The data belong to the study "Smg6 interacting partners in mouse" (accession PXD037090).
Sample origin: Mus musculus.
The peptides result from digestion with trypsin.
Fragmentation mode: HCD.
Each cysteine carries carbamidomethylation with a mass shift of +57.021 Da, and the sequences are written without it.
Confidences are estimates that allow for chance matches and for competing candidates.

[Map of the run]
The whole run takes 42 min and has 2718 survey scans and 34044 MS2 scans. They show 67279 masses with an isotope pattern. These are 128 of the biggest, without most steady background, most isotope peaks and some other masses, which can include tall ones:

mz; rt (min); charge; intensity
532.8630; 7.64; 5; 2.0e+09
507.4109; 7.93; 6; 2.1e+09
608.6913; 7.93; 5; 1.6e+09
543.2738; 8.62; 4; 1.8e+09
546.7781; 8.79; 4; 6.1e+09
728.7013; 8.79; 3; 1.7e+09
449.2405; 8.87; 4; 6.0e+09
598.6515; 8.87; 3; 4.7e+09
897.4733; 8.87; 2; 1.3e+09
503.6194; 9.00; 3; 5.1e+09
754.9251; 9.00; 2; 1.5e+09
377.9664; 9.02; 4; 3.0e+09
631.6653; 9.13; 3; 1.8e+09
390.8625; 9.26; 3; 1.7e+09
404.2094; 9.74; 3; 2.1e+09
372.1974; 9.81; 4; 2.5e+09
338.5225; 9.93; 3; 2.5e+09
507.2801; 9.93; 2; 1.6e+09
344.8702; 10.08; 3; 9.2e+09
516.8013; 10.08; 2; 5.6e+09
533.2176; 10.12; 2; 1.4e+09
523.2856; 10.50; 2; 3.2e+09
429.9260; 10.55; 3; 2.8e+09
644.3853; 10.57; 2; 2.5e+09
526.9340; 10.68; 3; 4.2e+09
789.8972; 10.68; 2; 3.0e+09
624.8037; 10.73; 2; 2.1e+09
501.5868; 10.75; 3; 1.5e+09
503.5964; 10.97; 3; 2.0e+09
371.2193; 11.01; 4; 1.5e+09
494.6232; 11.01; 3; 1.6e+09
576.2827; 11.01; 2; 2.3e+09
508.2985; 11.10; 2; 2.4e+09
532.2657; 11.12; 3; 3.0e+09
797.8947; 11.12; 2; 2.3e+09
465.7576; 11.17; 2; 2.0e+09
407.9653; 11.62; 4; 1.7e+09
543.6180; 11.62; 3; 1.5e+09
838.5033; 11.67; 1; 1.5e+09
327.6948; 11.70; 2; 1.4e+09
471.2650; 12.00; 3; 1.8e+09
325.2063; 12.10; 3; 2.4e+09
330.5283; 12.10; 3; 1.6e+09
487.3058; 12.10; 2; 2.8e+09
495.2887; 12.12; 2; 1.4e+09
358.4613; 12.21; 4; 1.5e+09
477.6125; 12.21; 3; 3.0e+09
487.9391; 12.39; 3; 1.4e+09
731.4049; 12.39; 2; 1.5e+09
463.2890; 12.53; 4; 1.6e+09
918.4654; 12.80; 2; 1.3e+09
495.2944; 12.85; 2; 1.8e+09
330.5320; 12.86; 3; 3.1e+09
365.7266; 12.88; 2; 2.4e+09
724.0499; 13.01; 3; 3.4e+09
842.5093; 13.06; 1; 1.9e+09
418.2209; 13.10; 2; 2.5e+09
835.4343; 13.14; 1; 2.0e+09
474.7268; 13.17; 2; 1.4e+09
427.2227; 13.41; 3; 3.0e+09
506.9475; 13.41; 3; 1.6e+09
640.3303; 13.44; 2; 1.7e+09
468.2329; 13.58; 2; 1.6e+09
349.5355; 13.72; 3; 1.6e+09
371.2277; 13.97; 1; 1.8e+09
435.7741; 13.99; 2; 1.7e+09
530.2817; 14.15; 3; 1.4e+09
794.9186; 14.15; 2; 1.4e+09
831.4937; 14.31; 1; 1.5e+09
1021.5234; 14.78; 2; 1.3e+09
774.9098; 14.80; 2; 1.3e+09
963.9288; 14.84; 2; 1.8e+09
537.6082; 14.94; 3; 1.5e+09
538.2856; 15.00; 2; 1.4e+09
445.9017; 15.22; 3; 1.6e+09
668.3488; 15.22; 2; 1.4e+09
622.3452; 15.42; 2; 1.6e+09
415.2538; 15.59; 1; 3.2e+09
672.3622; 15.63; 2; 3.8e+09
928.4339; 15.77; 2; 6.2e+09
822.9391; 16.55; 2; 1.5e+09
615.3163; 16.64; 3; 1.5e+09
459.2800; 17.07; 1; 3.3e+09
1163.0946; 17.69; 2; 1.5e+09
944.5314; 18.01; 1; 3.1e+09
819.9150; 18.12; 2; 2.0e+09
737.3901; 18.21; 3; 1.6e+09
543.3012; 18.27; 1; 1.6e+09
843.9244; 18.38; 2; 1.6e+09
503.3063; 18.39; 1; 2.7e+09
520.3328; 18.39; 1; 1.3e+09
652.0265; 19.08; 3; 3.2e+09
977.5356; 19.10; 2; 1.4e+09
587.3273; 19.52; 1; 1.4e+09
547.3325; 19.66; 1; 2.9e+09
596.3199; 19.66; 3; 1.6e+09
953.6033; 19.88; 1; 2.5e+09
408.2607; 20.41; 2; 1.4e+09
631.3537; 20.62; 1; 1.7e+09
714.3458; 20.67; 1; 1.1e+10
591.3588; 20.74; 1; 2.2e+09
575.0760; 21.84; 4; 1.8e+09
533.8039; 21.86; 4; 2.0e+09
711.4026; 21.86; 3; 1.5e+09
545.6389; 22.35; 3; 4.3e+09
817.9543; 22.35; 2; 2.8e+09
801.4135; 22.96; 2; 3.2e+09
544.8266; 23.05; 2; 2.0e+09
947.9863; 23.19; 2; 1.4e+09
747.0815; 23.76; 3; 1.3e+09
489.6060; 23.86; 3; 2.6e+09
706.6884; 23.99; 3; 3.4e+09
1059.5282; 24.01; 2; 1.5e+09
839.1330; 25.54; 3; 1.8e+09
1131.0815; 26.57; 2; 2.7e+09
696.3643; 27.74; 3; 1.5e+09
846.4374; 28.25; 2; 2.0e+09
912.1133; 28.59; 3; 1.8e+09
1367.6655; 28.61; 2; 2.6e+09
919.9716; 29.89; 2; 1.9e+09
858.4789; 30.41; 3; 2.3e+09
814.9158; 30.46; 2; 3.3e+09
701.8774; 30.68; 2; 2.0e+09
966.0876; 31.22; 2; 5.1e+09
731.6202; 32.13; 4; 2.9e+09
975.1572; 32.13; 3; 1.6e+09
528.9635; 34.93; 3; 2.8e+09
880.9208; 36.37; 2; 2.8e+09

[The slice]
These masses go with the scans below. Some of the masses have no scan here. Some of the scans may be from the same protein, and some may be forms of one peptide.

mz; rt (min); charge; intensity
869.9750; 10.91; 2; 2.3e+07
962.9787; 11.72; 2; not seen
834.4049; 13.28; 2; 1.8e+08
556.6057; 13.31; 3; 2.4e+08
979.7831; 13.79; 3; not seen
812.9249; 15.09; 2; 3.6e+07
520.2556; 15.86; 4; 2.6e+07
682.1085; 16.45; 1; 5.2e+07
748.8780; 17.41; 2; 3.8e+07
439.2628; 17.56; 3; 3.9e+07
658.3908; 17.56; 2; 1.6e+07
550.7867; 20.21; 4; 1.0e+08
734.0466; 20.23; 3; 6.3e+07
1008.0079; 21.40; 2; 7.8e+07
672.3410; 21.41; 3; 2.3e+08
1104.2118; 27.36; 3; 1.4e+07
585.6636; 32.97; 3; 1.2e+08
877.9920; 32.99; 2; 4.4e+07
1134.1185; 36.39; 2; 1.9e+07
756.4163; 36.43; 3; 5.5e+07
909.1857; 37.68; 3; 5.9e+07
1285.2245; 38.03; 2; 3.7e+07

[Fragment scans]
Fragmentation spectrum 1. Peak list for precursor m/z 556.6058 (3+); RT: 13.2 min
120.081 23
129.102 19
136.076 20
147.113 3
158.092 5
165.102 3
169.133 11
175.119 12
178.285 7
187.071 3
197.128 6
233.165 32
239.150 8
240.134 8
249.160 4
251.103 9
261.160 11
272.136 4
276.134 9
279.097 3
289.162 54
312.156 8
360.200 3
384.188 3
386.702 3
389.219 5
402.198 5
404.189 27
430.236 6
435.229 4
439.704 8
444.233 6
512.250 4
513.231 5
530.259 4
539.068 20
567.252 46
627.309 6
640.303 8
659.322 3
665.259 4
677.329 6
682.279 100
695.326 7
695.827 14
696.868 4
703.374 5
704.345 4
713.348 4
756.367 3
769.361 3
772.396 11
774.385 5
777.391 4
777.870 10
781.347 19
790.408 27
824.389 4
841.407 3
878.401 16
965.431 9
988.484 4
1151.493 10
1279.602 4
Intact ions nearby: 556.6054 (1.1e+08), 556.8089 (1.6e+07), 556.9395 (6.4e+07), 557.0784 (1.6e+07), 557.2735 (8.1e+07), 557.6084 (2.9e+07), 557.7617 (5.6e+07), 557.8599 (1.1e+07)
Marked peaks: 175.119 (y1), 289.162 (y3), 404.189 (y4), 567.252 (y5), 682.279 (y6), 781.347 (y7), 878.401 (y8), 439.704 (y8++), 965.431 (y9), 1151.493 (y11), 1279.602 (y12), 640.303 (y12++), 777.870 (y14++), 261.160 (b2), 389.219 (b3), 703.374 (b6), 790.408 (b7), 444.233 (b8++), 158.092 (y1-NH3), 272.136 (y3-NH3), 665.259 (y6-NH3), 695.326 (y13-H2O++), 772.396 (b7-H2O), 386.702 (b7-H2O++), 435.229 (b8-H2O++), 233.165 (a2), 169.133 (internal PV-CO), 187.071 (internal GE), 197.128 (internal PV), 251.103 (internal DY-CO), 276.134 (internal FQ), 279.097 (internal DY), 312.156 (internal PVD), 402.198 (internal KGES), 120.081 (immonium F), 136.076 (immonium Y)
Top candidate: IFQKGESPVDYDGGR, probability 0.99
Protein: Protein disulfide-isomerase A6 (Pdia6, Q922R8)

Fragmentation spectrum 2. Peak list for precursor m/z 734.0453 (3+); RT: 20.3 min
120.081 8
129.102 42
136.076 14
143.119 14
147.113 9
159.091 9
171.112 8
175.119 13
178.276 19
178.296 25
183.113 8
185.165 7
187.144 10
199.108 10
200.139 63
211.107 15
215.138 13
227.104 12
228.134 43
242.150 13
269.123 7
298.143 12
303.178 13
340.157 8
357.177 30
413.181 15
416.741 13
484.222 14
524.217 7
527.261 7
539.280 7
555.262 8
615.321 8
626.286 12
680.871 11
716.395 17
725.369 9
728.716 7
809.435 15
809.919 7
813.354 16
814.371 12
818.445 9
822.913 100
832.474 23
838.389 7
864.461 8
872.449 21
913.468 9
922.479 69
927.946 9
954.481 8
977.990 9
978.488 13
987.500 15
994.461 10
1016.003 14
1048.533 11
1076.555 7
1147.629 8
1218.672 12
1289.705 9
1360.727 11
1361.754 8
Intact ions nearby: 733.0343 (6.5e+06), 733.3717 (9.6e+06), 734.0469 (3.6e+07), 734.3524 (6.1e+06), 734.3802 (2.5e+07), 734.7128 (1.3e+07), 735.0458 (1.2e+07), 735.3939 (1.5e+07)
Marked peaks: 147.113 (y1), 1147.629 (y10), 1218.672 (y11), 1289.705 (y12), 1360.727 (y13), 680.871 (y13++), 716.395 (y14++), 809.435 (y15++), 922.479 (y17++), 615.321 (y17+++), 228.134 (b2), 357.177 (b3), 129.102 (y1-H2O), 913.468 (y17-H2O++), 977.990 (y18-H2O++), 978.488 (y18-NH3++), 211.107 (b2-NH3), 200.139 (a2), 413.181 (internal PEW), 484.222 (internal PEWA), 159.091 (immonium W)
Top candidate: NLEPEWAAAATEVKEQTKGK, probability 0.90
Protein: Protein disulfide-isomerase A6 (Pdia6, Q922R8)

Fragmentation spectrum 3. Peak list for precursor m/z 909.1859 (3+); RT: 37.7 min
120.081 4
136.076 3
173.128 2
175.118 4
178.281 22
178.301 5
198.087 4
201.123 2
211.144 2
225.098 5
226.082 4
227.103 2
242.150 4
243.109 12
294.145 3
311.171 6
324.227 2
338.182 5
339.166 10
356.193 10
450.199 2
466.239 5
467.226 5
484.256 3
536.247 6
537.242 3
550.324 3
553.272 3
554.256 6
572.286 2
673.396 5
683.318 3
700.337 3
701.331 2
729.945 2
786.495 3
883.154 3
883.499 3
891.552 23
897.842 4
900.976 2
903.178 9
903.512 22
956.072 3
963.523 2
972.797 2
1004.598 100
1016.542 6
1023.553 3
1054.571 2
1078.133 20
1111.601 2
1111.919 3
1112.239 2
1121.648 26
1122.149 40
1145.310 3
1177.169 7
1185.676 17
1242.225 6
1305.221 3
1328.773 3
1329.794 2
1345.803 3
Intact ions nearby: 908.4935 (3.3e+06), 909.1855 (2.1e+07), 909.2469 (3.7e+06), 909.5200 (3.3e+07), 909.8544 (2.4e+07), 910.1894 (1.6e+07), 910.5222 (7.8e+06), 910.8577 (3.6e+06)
Marked peaks: 175.118 (y1), 1345.803 (y11), 673.396 (y11++), 729.945 (y12++), 786.495 (y13++), 891.552 (y15++), 956.072 (y16++), 1004.598 (y17++), 1078.133 (y18++), 1121.648 (y19++), 1185.676 (y20++), 1242.225 (y21++), 243.109 (b2), 356.193 (b3), 484.256 (b4), 1328.773 (y11-NH3), 1177.169 (y20-NH3++), 225.098 (b2-H2O), 226.082 (b2-NH3), 338.182 (b3-H2O), 339.166 (b3-NH3), 466.239 (b4-H2O), 467.226 (b4-NH3), 553.272 (b5-H2O), 554.256 (b5-NH3), 700.337 (b6-H2O), 701.331 (b6-NH3), 903.178 (parent-H2O+++), 903.512 (parent-NH3+++), 211.144 (internal PL), 227.103 (internal PE), 242.150 (internal LQ), 324.227 (internal PLI), 550.324 (internal PEPLI), 120.081 (immonium F), 136.076 (immonium Y), 1122.149 (y19++ 13C)
Top candidate: QNLQSFPEPLIIPVLYLTNLTRR, probability 0.99
Protein: Bromodomain adjacent to zinc finger domain protein 1A (Baz1a, O88379)

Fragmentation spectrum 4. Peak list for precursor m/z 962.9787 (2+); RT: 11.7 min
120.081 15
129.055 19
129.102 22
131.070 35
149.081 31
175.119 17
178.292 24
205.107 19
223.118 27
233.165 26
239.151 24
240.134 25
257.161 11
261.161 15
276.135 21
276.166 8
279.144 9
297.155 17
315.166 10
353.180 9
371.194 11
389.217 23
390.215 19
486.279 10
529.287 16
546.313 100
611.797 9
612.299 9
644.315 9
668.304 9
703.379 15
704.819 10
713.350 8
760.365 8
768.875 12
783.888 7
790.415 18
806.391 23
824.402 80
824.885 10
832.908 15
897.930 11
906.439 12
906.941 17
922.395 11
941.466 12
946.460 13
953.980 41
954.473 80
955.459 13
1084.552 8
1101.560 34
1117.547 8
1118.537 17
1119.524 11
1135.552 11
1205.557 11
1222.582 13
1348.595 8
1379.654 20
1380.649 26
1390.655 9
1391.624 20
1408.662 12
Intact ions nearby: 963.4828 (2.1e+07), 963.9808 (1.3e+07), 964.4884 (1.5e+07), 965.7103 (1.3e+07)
Relative to scan 1, this peptide measures about 257.15 Da heavier. The peaks in common include that scan's b2, b3, b6, b7 and y1. Shifted by that mass: scan 1's y3 to 546.313 (y5 here), y5 to 824.402 (y7 here), y8 to 1135.552 (y10 here), y9 to 1222.582 (y11 here), y11 to 1408.662 (y13 here).
Marked peaks: 175.119 (y1), 276.166 (y2), 546.313 (y5), 824.402 (y7), 1135.552 (y10), 1222.582 (y11), 611.797 (y11++), 1408.662 (y13), 704.819 (y13++), 768.875 (y14++), 832.908 (y15++), 906.439 (y16++), 261.161 (b2), 389.217 (b3), 703.379 (b6), 790.415 (b7), 1101.560 (b10), 1379.654 (b12), 529.287 (y5-NH3), 644.315 (y6-NH3), 806.391 (y7-H2O), 922.395 (y8-NH3), 1117.547 (y10-H2O), 1118.537 (y10-NH3), 1205.557 (y11-NH3), 1390.655 (y13-H2O), 1391.624 (y13-NH3), 760.365 (y14-NH3++), 897.930 (y16-NH3++), 233.165 (a2), 953.980 (parent-H2O++), 954.473 (parent-NH3++), 257.161 (internal QK), 276.135 (internal FQ), 297.155 (internal KGE-H2O), 315.166 (internal KGE), 120.081 (immonium F), 612.299 (y11++ 13C), 906.941 (y16++ 13C), 1380.649 (b12 13C)
Top candidate: IFQKGESPVDYDGGRTR, probability 0.99
Protein: Protein disulfide-isomerase A6 (Pdia6, Q922R8)

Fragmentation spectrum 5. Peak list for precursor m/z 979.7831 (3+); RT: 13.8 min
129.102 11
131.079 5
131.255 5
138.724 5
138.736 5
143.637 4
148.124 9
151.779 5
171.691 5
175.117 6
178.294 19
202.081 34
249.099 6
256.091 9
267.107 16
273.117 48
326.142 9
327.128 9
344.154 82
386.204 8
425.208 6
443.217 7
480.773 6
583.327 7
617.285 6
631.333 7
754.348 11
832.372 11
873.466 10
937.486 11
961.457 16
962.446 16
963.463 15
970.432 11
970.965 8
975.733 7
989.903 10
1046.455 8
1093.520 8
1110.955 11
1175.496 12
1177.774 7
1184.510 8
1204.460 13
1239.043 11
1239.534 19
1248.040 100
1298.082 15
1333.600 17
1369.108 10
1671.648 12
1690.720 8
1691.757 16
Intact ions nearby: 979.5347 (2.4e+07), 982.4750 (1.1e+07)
Marked peaks: 631.333 (y5), 873.466 (y7), 1248.040 (y21++), 202.081 (b2), 273.117 (b3), 344.154 (b4), 443.217 (b5), 129.102 (y1-H2O), 386.204 (y3-H2O), 1239.043 (y21-H2O++), 1239.534 (y21-NH3++), 256.091 (b3-NH3), 326.142 (b4-H2O), 327.128 (b4-NH3), 425.208 (b5-H2O)
Top candidate: NSAAVPGEEEREDFDTSTENKNIEQK, probability 0.60
Protein: a variant or close relative of Bromodomain adjacent to zinc finger domain protein 1A (Baz1a, O88379), if the peptide is right

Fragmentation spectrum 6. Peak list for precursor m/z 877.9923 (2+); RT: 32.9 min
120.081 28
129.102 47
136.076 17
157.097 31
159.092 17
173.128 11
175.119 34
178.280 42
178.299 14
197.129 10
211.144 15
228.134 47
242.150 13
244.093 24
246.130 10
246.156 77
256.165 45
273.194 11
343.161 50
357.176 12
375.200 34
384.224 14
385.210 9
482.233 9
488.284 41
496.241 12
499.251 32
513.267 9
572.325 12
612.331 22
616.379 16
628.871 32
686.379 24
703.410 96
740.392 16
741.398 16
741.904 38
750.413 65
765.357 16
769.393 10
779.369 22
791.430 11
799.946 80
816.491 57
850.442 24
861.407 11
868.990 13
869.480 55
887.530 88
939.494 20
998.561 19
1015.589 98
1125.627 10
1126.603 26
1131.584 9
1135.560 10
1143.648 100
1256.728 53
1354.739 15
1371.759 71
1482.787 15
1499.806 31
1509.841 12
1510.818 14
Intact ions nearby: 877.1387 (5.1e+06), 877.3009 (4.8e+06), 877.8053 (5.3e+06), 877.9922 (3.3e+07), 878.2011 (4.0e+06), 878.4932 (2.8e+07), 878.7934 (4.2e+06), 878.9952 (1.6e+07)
Marked peaks: 175.119 (y1), 246.156 (y2), 375.200 (y3), 488.284 (y4), 616.379 (y5), 703.410 (y6), 816.491 (y7), 887.530 (y8), 1015.589 (y9), 1143.648 (y10), 572.325 (y10++), 1256.728 (y11), 628.871 (y11++), 1371.759 (y12), 686.379 (y12++), 1499.806 (y13), 750.413 (y13++), 799.946 (y14++), 157.097 (b2), 256.165 (b3), 384.224 (b4), 499.251 (b5), 612.331 (b6), 740.392 (b7), 939.494 (b9), 1509.841 (b14), 998.561 (y9-NH3), 1125.627 (y10-H2O), 1354.739 (y12-NH3), 1482.787 (y13-NH3), 741.398 (y13-H2O++), 741.904 (y13-NH3++), 791.430 (y14-NH3++), 850.442 (b8-H2O), 129.102 (a2), 868.990 (parent-H2O++), 869.480 (parent-NH3++), 228.134 (internal VQ), 242.150 (internal LQ), 244.093 (internal QD), 343.161 (internal VQD), 357.176 (internal QDL)
Top candidate: GVVQDLQQAISKLEAR, probability 0.99
Protein: Isoform 3 of Elongation factor 1-delta (Eef1d, P57776-3) (or a close relative)

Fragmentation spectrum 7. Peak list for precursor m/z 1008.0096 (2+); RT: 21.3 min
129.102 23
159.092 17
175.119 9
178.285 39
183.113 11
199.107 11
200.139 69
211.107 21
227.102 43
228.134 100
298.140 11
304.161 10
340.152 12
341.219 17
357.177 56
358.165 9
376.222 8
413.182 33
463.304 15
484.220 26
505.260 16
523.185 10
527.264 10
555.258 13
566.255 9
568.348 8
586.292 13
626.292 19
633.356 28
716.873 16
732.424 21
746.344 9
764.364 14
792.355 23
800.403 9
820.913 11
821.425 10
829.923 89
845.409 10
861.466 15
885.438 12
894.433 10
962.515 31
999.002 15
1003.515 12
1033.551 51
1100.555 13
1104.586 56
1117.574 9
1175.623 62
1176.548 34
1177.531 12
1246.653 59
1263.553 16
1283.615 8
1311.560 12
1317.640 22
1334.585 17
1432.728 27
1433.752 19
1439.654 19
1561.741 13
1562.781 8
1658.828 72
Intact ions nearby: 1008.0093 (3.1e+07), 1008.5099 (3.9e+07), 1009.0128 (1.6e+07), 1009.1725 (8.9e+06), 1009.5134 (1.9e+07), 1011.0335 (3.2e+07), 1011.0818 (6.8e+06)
Against scan 2, this peptide measures about 185.11 Da lighter. The peaks in common include scan 2's b2 and b3. Moved by the same mass, divided by the ion's charge: scan 2's y10 to 962.515 (y8 here), y11 to 1033.551 (y9 here), y12 to 1104.586 (y10 here), y13 to 1175.623 (y11 here), y15++ to 716.873 (y13++ here).
Marked peaks: 376.222 (y3), 505.260 (y4), 633.356 (y5), 732.424 (y6), 861.466 (y7), 962.515 (y8), 1033.551 (y9), 1104.586 (y10), 1175.623 (y11), 1246.653 (y12), 1432.728 (y13), 716.873 (y13++), 1658.828 (y15), 829.923 (y15++), 894.433 (y16++), 228.134 (b2), 357.177 (b3), 129.102 (y1-H2O), 820.913 (y15-H2O++), 885.438 (y16-H2O++), 211.107 (b2-NH3), 340.152 (b3-NH3), 200.139 (a2), 999.002 (parent-H2O++), 199.107 (internal EP-CO), 227.102 (internal EP), 413.182 (internal PEW), 484.220 (internal PEWA), 555.258 (internal PEWAA), 626.292 (internal PEWAAA), 159.092 (immonium W)
Top candidate: NLEPEWAAAATEVKEQTK, probability 0.99
Protein: Protein disulfide-isomerase A6 (Pdia6, Q922R8)

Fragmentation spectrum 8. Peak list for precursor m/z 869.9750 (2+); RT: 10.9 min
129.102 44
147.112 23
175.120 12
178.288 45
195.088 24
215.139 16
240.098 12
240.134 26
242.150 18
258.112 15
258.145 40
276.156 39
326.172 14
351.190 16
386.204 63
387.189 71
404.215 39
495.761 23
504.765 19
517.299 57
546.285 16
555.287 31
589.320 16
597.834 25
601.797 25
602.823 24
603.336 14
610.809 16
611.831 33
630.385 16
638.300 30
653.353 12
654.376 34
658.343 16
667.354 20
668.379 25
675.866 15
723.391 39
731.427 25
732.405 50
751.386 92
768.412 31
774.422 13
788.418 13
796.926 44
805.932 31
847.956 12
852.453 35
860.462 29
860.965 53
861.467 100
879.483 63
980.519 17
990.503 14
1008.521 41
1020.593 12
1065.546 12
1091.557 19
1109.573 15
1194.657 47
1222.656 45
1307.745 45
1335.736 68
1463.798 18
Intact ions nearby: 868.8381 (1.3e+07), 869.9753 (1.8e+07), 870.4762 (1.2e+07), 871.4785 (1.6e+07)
Marked peaks: 147.112 (y1), 276.156 (y2), 404.215 (y3), 517.299 (y4), 630.385 (y5), 731.427 (y6), 195.088 (b2), 351.190 (b3), 638.300 (b6), 751.386 (b7), 879.483 (b8), 1008.521 (b9), 504.765 (b9++), 1109.573 (b10), 555.287 (b10++), 1222.656 (b11), 611.831 (b11++), 1335.736 (b12), 668.379 (b12++), 1463.798 (b13), 732.405 (b13++), 796.926 (b14++), 129.102 (y1-H2O), 258.145 (y2-H2O), 386.204 (y3-H2O), 387.189 (y3-NH3), 990.503 (b9-H2O), 495.761 (b9-H2O++), 1091.557 (b10-H2O), 546.285 (b10-H2O++), 602.823 (b11-H2O++), 723.391 (b13-H2O++), 788.418 (b14-NH3++), 1194.657 (a11), 1307.745 (a12), 860.965 (parent-H2O++), 861.467 (parent-NH3++), 215.139 (internal TL), 242.150 (internal LQ)
Top candidate: GHRESALKETLLQEK, probability 0.99
Protein: Bromodomain adjacent to zinc finger domain protein 1A (Baz1a, O88379)

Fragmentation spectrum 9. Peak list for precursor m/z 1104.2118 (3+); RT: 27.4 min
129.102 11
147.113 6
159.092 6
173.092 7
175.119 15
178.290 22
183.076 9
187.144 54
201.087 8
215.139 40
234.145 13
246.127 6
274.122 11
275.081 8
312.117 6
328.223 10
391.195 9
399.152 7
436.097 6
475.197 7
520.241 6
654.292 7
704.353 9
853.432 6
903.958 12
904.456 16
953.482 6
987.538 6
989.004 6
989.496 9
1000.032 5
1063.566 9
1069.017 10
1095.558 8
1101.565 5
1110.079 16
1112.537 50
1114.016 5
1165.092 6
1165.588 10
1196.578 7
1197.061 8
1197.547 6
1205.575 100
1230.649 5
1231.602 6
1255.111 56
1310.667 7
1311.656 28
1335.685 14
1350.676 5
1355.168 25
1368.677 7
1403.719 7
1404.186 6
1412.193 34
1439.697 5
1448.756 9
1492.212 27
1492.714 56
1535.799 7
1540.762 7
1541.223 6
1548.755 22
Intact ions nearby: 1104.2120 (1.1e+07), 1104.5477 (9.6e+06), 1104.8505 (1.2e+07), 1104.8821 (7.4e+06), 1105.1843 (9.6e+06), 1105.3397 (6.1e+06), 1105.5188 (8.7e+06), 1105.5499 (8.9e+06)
Marked peaks: 175.119 (y1), 391.195 (y3), 520.241 (y4), 704.353 (y6), 1492.714 (y13), 853.432 (y15++), 903.958 (y16++), 953.482 (y17++), 989.004 (y18++), 1069.017 (y19++), 1112.537 (y20++), 1205.575 (y21++), 1255.111 (y22++), 1311.656 (y23++), 1355.168 (y24++), 1412.193 (y25++), 1492.212 (y26++), 1548.755 (y27++), 215.139 (b2), 328.223 (b3), 1196.578 (y21-H2O++), 1197.061 (y21-NH3++), 187.144 (a2), 173.092 (internal EA-CO), 183.076 (internal EA-H2O), 201.087 (internal EA), 246.127 (internal LC-CO), 274.122 (internal LC), 275.081 (internal CN), 475.197 (internal LCNS), 159.092 (immonium W), 904.456 (y16++ 13C)
Top candidate: TILCNSLVWSCAVTGRPGLTYQEALESER, probability 0.99
Protein: Bromodomain adjacent to zinc finger domain protein 1A (Baz1a, O88379)

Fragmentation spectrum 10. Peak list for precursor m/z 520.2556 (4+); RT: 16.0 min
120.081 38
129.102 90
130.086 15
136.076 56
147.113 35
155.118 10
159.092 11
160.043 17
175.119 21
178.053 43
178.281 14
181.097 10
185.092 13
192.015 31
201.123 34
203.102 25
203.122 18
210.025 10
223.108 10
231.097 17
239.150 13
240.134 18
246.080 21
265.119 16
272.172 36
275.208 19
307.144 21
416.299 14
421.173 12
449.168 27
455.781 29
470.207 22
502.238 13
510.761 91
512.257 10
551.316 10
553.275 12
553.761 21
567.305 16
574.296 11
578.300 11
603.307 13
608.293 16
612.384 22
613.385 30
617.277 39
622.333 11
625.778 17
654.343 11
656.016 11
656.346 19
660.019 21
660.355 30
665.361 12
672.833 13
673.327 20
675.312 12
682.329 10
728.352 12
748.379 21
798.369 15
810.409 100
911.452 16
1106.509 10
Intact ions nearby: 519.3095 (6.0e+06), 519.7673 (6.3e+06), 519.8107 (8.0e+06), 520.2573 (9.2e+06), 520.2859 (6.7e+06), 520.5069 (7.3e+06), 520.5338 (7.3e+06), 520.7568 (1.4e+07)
Marked peaks: 147.113 (y1), 307.144 (y2), 470.207 (y3), 617.277 (y4), 728.352 (y11++), 129.102 (y1-H2O), 130.086 (y1-NH3), 239.150 (b2-H2O), 240.134 (b2-NH3), 120.081 (b2-H2O++), 672.833 (b12-H2O++), 673.327 (b12-NH3++), 136.076 (immonium Y)
Top candidate: QKPPGDLRPDEEVFYCK, probability 0.90
Protein: Bromodomain adjacent to zinc finger domain protein 1A (Baz1a, O88379)

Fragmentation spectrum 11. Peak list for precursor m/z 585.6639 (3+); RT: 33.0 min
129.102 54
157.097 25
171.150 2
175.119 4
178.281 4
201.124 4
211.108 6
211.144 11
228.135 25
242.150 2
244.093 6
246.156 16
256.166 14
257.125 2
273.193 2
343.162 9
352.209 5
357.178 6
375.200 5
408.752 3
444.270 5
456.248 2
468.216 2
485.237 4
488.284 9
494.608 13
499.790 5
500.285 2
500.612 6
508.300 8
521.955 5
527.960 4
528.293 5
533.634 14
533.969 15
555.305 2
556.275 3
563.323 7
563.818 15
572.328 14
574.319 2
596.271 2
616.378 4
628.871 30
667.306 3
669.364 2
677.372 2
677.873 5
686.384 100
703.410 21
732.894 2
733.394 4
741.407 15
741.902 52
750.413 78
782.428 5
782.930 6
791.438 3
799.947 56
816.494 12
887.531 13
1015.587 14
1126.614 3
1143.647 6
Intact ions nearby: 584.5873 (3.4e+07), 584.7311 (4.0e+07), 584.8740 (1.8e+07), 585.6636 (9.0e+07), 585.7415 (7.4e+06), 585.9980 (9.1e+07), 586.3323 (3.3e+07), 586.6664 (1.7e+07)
The same neutral mass as scan 6, in a different charge state and at about the same time. Recurring here: that scan's y8, y9, y10, y10++, y11++, y12++, y13++ and y14++.
Marked peaks: 175.119 (y1), 246.156 (y2), 375.200 (y3), 488.284 (y4), 616.378 (y5), 703.410 (y6), 352.209 (y6++), 816.494 (y7), 408.752 (y7++), 887.531 (y8), 444.270 (y8++), 1015.587 (y9), 508.300 (y9++), 1143.647 (y10), 572.328 (y10++), 628.871 (y11++), 686.384 (y12++), 750.413 (y13++), 500.612 (y13+++), 799.947 (y14++), 533.634 (y14+++), 157.097 (b2), 256.166 (b3), 499.790 (y9-NH3++), 1126.614 (y10-NH3), 563.323 (y10-H2O++), 563.818 (y10-NH3++), 677.372 (y12-H2O++), 677.873 (y12-NH3++), 741.407 (y13-H2O++), 741.902 (y13-NH3++), 791.438 (y14-NH3++), 782.428 (b15-NH3++), 129.102 (a2), 201.124 (internal IS), 228.135 (internal VQ), 242.150 (internal LQ), 244.093 (internal QD), 257.125 (internal QQ), 343.162 (internal VQD), 357.178 (internal QDL), 456.248 (internal VQDL), 485.237 (internal QDLQ), 533.969 (y14+++ 13C), 782.930 (b15-NH3++ 13C)
Top candidate: GVVQDLQQAISKLEAR, probability 0.99
Protein: Isoform 3 of Elongation factor 1-delta (Eef1d, P57776-3) (or a close relative)

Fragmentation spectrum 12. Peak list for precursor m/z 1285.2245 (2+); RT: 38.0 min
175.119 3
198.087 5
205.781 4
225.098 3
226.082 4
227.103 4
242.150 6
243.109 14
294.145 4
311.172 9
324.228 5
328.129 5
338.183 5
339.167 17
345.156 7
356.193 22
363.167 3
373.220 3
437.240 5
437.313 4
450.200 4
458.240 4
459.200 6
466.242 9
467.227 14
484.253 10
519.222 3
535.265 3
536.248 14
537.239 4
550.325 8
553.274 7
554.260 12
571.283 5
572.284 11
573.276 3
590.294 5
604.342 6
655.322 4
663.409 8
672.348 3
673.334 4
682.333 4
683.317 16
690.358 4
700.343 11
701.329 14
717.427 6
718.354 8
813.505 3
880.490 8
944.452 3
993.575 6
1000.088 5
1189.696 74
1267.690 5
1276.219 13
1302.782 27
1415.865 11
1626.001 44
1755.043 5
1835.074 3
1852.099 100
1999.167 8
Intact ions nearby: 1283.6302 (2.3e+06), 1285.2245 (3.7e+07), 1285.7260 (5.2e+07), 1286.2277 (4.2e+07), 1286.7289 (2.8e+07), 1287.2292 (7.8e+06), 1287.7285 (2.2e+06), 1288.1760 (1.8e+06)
Relative to scan 3, the neutral mass is about 156.10 Da lighter. The peaks in common include scan 3's b2, b3, b4 and y1. Shifted by that mass, divided by the ion's charge: that scan's y11 to 1189.696 (y10 here), y15++ to 813.505 (y14++ here), y18++ to 1000.088 (y17++ here).
Marked peaks: 175.119 (y1), 604.342 (y5), 717.427 (y6), 880.490 (y7), 993.575 (y8), 1189.696 (y10), 1302.782 (y11), 1415.865 (y12), 1626.001 (y14), 813.505 (y14++), 1755.043 (y15), 1852.099 (y16), 1999.167 (y17), 1000.088 (y17++), 243.109 (b2), 356.193 (b3), 484.253 (b4), 571.283 (b5), 718.354 (b6), 944.452 (b8), 1835.074 (y16-NH3), 225.098 (b2-H2O), 226.082 (b2-NH3), 338.183 (b3-H2O), 339.167 (b3-NH3), 466.242 (b4-H2O), 467.227 (b4-NH3), 553.274 (b5-H2O), 554.260 (b5-NH3), 700.343 (b6-H2O), 701.329 (b6-NH3), 690.358 (a6), 1276.219 (parent-H2O++), 227.103 (internal PE), 242.150 (internal LQ), 324.228 (internal PLI), 345.156 (internal QSF-H2O), 363.167 (internal QSF), 437.240 (internal PEPL), 437.313 (internal PLII), 550.325 (internal PEPLI), 663.409 (internal PEPLII)
Top candidate: QNLQSFPEPLIIPVLYLTNLTR, probability 0.99
Protein: Bromodomain adjacent to zinc finger domain protein 1A (Baz1a, O88379)

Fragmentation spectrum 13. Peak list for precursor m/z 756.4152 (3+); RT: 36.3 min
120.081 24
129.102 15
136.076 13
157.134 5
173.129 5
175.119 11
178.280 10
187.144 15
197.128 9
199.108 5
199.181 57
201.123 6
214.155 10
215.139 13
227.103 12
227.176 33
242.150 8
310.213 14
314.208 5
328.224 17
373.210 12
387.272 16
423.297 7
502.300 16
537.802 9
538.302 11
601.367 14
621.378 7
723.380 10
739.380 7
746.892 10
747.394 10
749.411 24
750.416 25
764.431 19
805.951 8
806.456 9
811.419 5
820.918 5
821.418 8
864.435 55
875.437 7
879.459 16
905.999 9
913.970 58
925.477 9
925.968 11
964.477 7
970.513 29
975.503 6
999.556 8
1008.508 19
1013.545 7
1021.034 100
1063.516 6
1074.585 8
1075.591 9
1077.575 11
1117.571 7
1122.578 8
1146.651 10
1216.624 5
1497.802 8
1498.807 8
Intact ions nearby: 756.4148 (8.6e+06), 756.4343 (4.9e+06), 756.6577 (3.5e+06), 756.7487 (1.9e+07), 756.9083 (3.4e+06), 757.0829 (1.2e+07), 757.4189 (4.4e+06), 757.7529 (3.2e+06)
Marked peaks: 175.119 (y1), 387.272 (y3), 502.300 (y4), 601.367 (y5), 764.431 (y6), 879.459 (y7), 1008.508 (y8), 820.918 (y13++), 864.435 (y14++), 913.970 (y15++), 970.513 (y16++), 1021.034 (y17++), 1077.575 (y18++), 227.176 (b2), 328.224 (b3), 1146.651 (b10), 310.213 (b3-H2O), 423.297 (b4-H2O), 199.181 (a2), 750.416 (parent-H2O+++), 187.144 (internal LT-CO), 197.128 (internal LT-H2O), 215.139 (internal LT), 314.208 (internal TLV), 120.081 (immonium F), 136.076 (immonium Y), 821.418 (y13++ 13C)
Top candidate: LLTLVSTRDFIEDYVDVLR, probability 0.99
Protein: Bromodomain adjacent to zinc finger domain protein 1A (Baz1a, O88379)

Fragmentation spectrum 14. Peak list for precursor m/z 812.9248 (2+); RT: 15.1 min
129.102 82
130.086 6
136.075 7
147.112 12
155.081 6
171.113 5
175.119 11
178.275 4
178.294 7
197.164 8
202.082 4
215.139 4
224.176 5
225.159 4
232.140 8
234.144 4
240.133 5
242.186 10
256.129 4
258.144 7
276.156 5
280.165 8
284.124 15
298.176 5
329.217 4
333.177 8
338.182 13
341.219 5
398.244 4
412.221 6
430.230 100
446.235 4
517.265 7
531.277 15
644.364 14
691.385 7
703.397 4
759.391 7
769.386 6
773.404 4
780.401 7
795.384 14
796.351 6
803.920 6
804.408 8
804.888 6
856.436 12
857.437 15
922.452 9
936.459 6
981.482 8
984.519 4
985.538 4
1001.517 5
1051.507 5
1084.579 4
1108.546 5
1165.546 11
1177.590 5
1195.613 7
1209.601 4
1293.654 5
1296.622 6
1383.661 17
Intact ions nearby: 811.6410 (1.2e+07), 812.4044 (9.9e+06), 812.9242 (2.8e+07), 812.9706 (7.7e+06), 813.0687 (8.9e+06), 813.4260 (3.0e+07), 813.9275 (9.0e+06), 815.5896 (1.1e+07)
Marked peaks: 147.112 (y1), 276.156 (y2), 333.177 (y3), 430.230 (y4), 531.277 (y5), 644.364 (y6), 759.391 (y7), 922.452 (y8), 1108.546 (y10), 1209.601 (y11), 1296.622 (y12), 1383.661 (y13), 242.186 (b2), 329.217 (b3), 703.397 (b7), 981.482 (b9), 1195.613 (b11), 129.102 (y1-H2O), 130.086 (y1-NH3), 258.144 (y2-H2O), 412.221 (y4-H2O), 224.176 (b2-H2O), 225.159 (b2-NH3), 398.244 (b4-H2O), 803.920 (parent-H2O++), 804.408 (parent-NH3++), 155.081 (internal PG), 215.139 (internal LT), 256.129 (internal TPG), 284.124 (internal PGE), 136.075 (immonium Y)
Top candidate: KLSSTSVYDLTPGEK, probability 0.99
Protein: Bromodomain adjacent to zinc finger domain protein 1A (Baz1a, O88379)

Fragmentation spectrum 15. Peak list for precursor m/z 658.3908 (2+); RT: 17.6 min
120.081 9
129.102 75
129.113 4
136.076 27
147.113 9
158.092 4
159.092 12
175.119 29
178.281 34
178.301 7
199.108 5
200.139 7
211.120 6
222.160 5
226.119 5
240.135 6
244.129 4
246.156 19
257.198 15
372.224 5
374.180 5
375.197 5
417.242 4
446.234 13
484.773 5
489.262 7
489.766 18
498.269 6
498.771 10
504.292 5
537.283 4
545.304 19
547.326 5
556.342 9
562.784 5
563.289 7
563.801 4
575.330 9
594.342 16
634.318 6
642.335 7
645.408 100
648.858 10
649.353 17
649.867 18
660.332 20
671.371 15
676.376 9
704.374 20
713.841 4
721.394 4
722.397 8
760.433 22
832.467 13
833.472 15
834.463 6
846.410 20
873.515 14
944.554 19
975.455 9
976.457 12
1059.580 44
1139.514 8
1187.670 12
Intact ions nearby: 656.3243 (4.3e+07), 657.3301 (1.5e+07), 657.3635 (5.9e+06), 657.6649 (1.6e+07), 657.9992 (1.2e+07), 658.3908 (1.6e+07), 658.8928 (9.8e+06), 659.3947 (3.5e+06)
Marked peaks: 175.119 (y1), 645.408 (y5), 760.433 (y6), 873.515 (y7), 944.554 (y8), 1059.580 (y9), 1187.670 (y10), 594.342 (y10++), 257.198 (b2), 372.224 (b3), 556.342 (b5), 671.371 (b6), 158.092 (y1-NH3), 649.867 (parent-NH3++), 120.081 (immonium F), 129.113 (immonium R)
Top candidate: KKDAIDPLLFR, probability 0.99
Protein: Bromodomain adjacent to zinc finger domain protein 1A (Baz1a, O88379)

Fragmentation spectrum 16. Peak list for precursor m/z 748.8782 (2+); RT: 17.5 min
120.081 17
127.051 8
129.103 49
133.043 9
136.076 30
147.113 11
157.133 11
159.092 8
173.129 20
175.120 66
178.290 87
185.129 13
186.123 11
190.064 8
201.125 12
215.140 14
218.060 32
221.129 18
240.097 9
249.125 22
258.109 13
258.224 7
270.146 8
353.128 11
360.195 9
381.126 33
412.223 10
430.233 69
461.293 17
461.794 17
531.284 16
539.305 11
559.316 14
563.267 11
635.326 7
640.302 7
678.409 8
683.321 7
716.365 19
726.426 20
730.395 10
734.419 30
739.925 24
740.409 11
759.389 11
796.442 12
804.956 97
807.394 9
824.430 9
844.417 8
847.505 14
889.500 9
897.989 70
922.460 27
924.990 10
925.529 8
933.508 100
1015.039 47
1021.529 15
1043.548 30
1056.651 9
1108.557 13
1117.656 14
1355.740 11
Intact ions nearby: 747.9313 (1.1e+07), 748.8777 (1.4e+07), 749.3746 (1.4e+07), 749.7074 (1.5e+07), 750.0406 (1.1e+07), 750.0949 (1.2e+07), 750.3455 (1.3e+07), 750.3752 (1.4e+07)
Compared with scan 14, the neutral mass is about 128.09 Da lighter. Recurring here: that scan's y1, y4, y5, y7, y8 and y10. Shifted by that mass: that scan's b3 to 201.125 (b2 here).
Marked peaks: 147.113 (y1), 430.233 (y4), 531.284 (y5), 759.389 (y7), 922.460 (y8), 1021.529 (y9), 1108.557 (y10), 201.125 (b2), 129.103 (y1-H2O), 412.223 (y4-H2O), 640.302 (y12-NH3++), 270.146 (b3-H2O), 173.129 (a2), 136.076 (immonium Y)
Top candidate: LSSTSVYDLTPGEK, probability 0.99
Protein: Bromodomain adjacent to zinc finger domain protein 1A (Baz1a, O88379)

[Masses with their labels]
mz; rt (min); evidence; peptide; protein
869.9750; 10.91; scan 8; GHRESALKETLLQEK; Baz1a
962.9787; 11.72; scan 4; IFQKGESPVDYDGGRTR; Pdia6
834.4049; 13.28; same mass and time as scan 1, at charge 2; IFQKGESPVDYDGGR; Pdia6
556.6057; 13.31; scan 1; IFQKGESPVDYDGGR; Pdia6
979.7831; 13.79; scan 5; NSAAVPGEEEREDFDTSTENKNIEQK (uncertain); a variant or close relative of Baz1a, if the peptide is right
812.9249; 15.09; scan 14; KLSSTSVYDLTPGEK; Baz1a
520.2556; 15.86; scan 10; QKPPGDLRPDEEVFYCK; Baz1a
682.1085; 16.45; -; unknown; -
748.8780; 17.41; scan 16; LSSTSVYDLTPGEK; Baz1a
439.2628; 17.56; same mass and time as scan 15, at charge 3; KKDAIDPLLFR; Baz1a
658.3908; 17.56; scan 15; KKDAIDPLLFR; Baz1a
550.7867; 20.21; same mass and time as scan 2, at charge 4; NLEPEWAAAATEVKEQTKGK; Pdia6
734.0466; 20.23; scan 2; NLEPEWAAAATEVKEQTKGK; Pdia6
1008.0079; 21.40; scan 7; NLEPEWAAAATEVKEQTK; Pdia6
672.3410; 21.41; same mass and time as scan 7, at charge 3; NLEPEWAAAATEVKEQTK; Pdia6
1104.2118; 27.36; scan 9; TILCNSLVWSCAVTGRPGLTYQEALESER; Baz1a
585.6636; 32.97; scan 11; GVVQDLQQAISKLEAR; Eef1d (or a close relative)
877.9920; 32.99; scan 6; GVVQDLQQAISKLEAR; Eef1d (or a close relative)
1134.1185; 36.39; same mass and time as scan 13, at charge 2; LLTLVSTRDFIEDYVDVLR; Baz1a
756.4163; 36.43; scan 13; LLTLVSTRDFIEDYVDVLR; Baz1a
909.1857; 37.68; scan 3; QNLQSFPEPLIIPVLYLTNLTRR; Baz1a
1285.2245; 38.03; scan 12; QNLQSFPEPLIIPVLYLTNLTR; Baz1a

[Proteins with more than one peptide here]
- Scans 1, 2, 4 and 7: 4 peptides of Protein disulfide-isomerase A6 (Pdia6, Q922R8). These scans cover residues 195-214 and 242-258 of its 440 residues.
- Scans 3, 8, 9, 10, 12, 13, 14, 15 and 16: 9 peptides of Bromodomain adjacent to zinc finger domain protein 1A (Baz1a, O88379). These scans cover residues 12-28, 44-72, 76-98, 181-191, 600-614, 625-643 and 914-928 of its 1555 residues. Scan 5 may belong here too.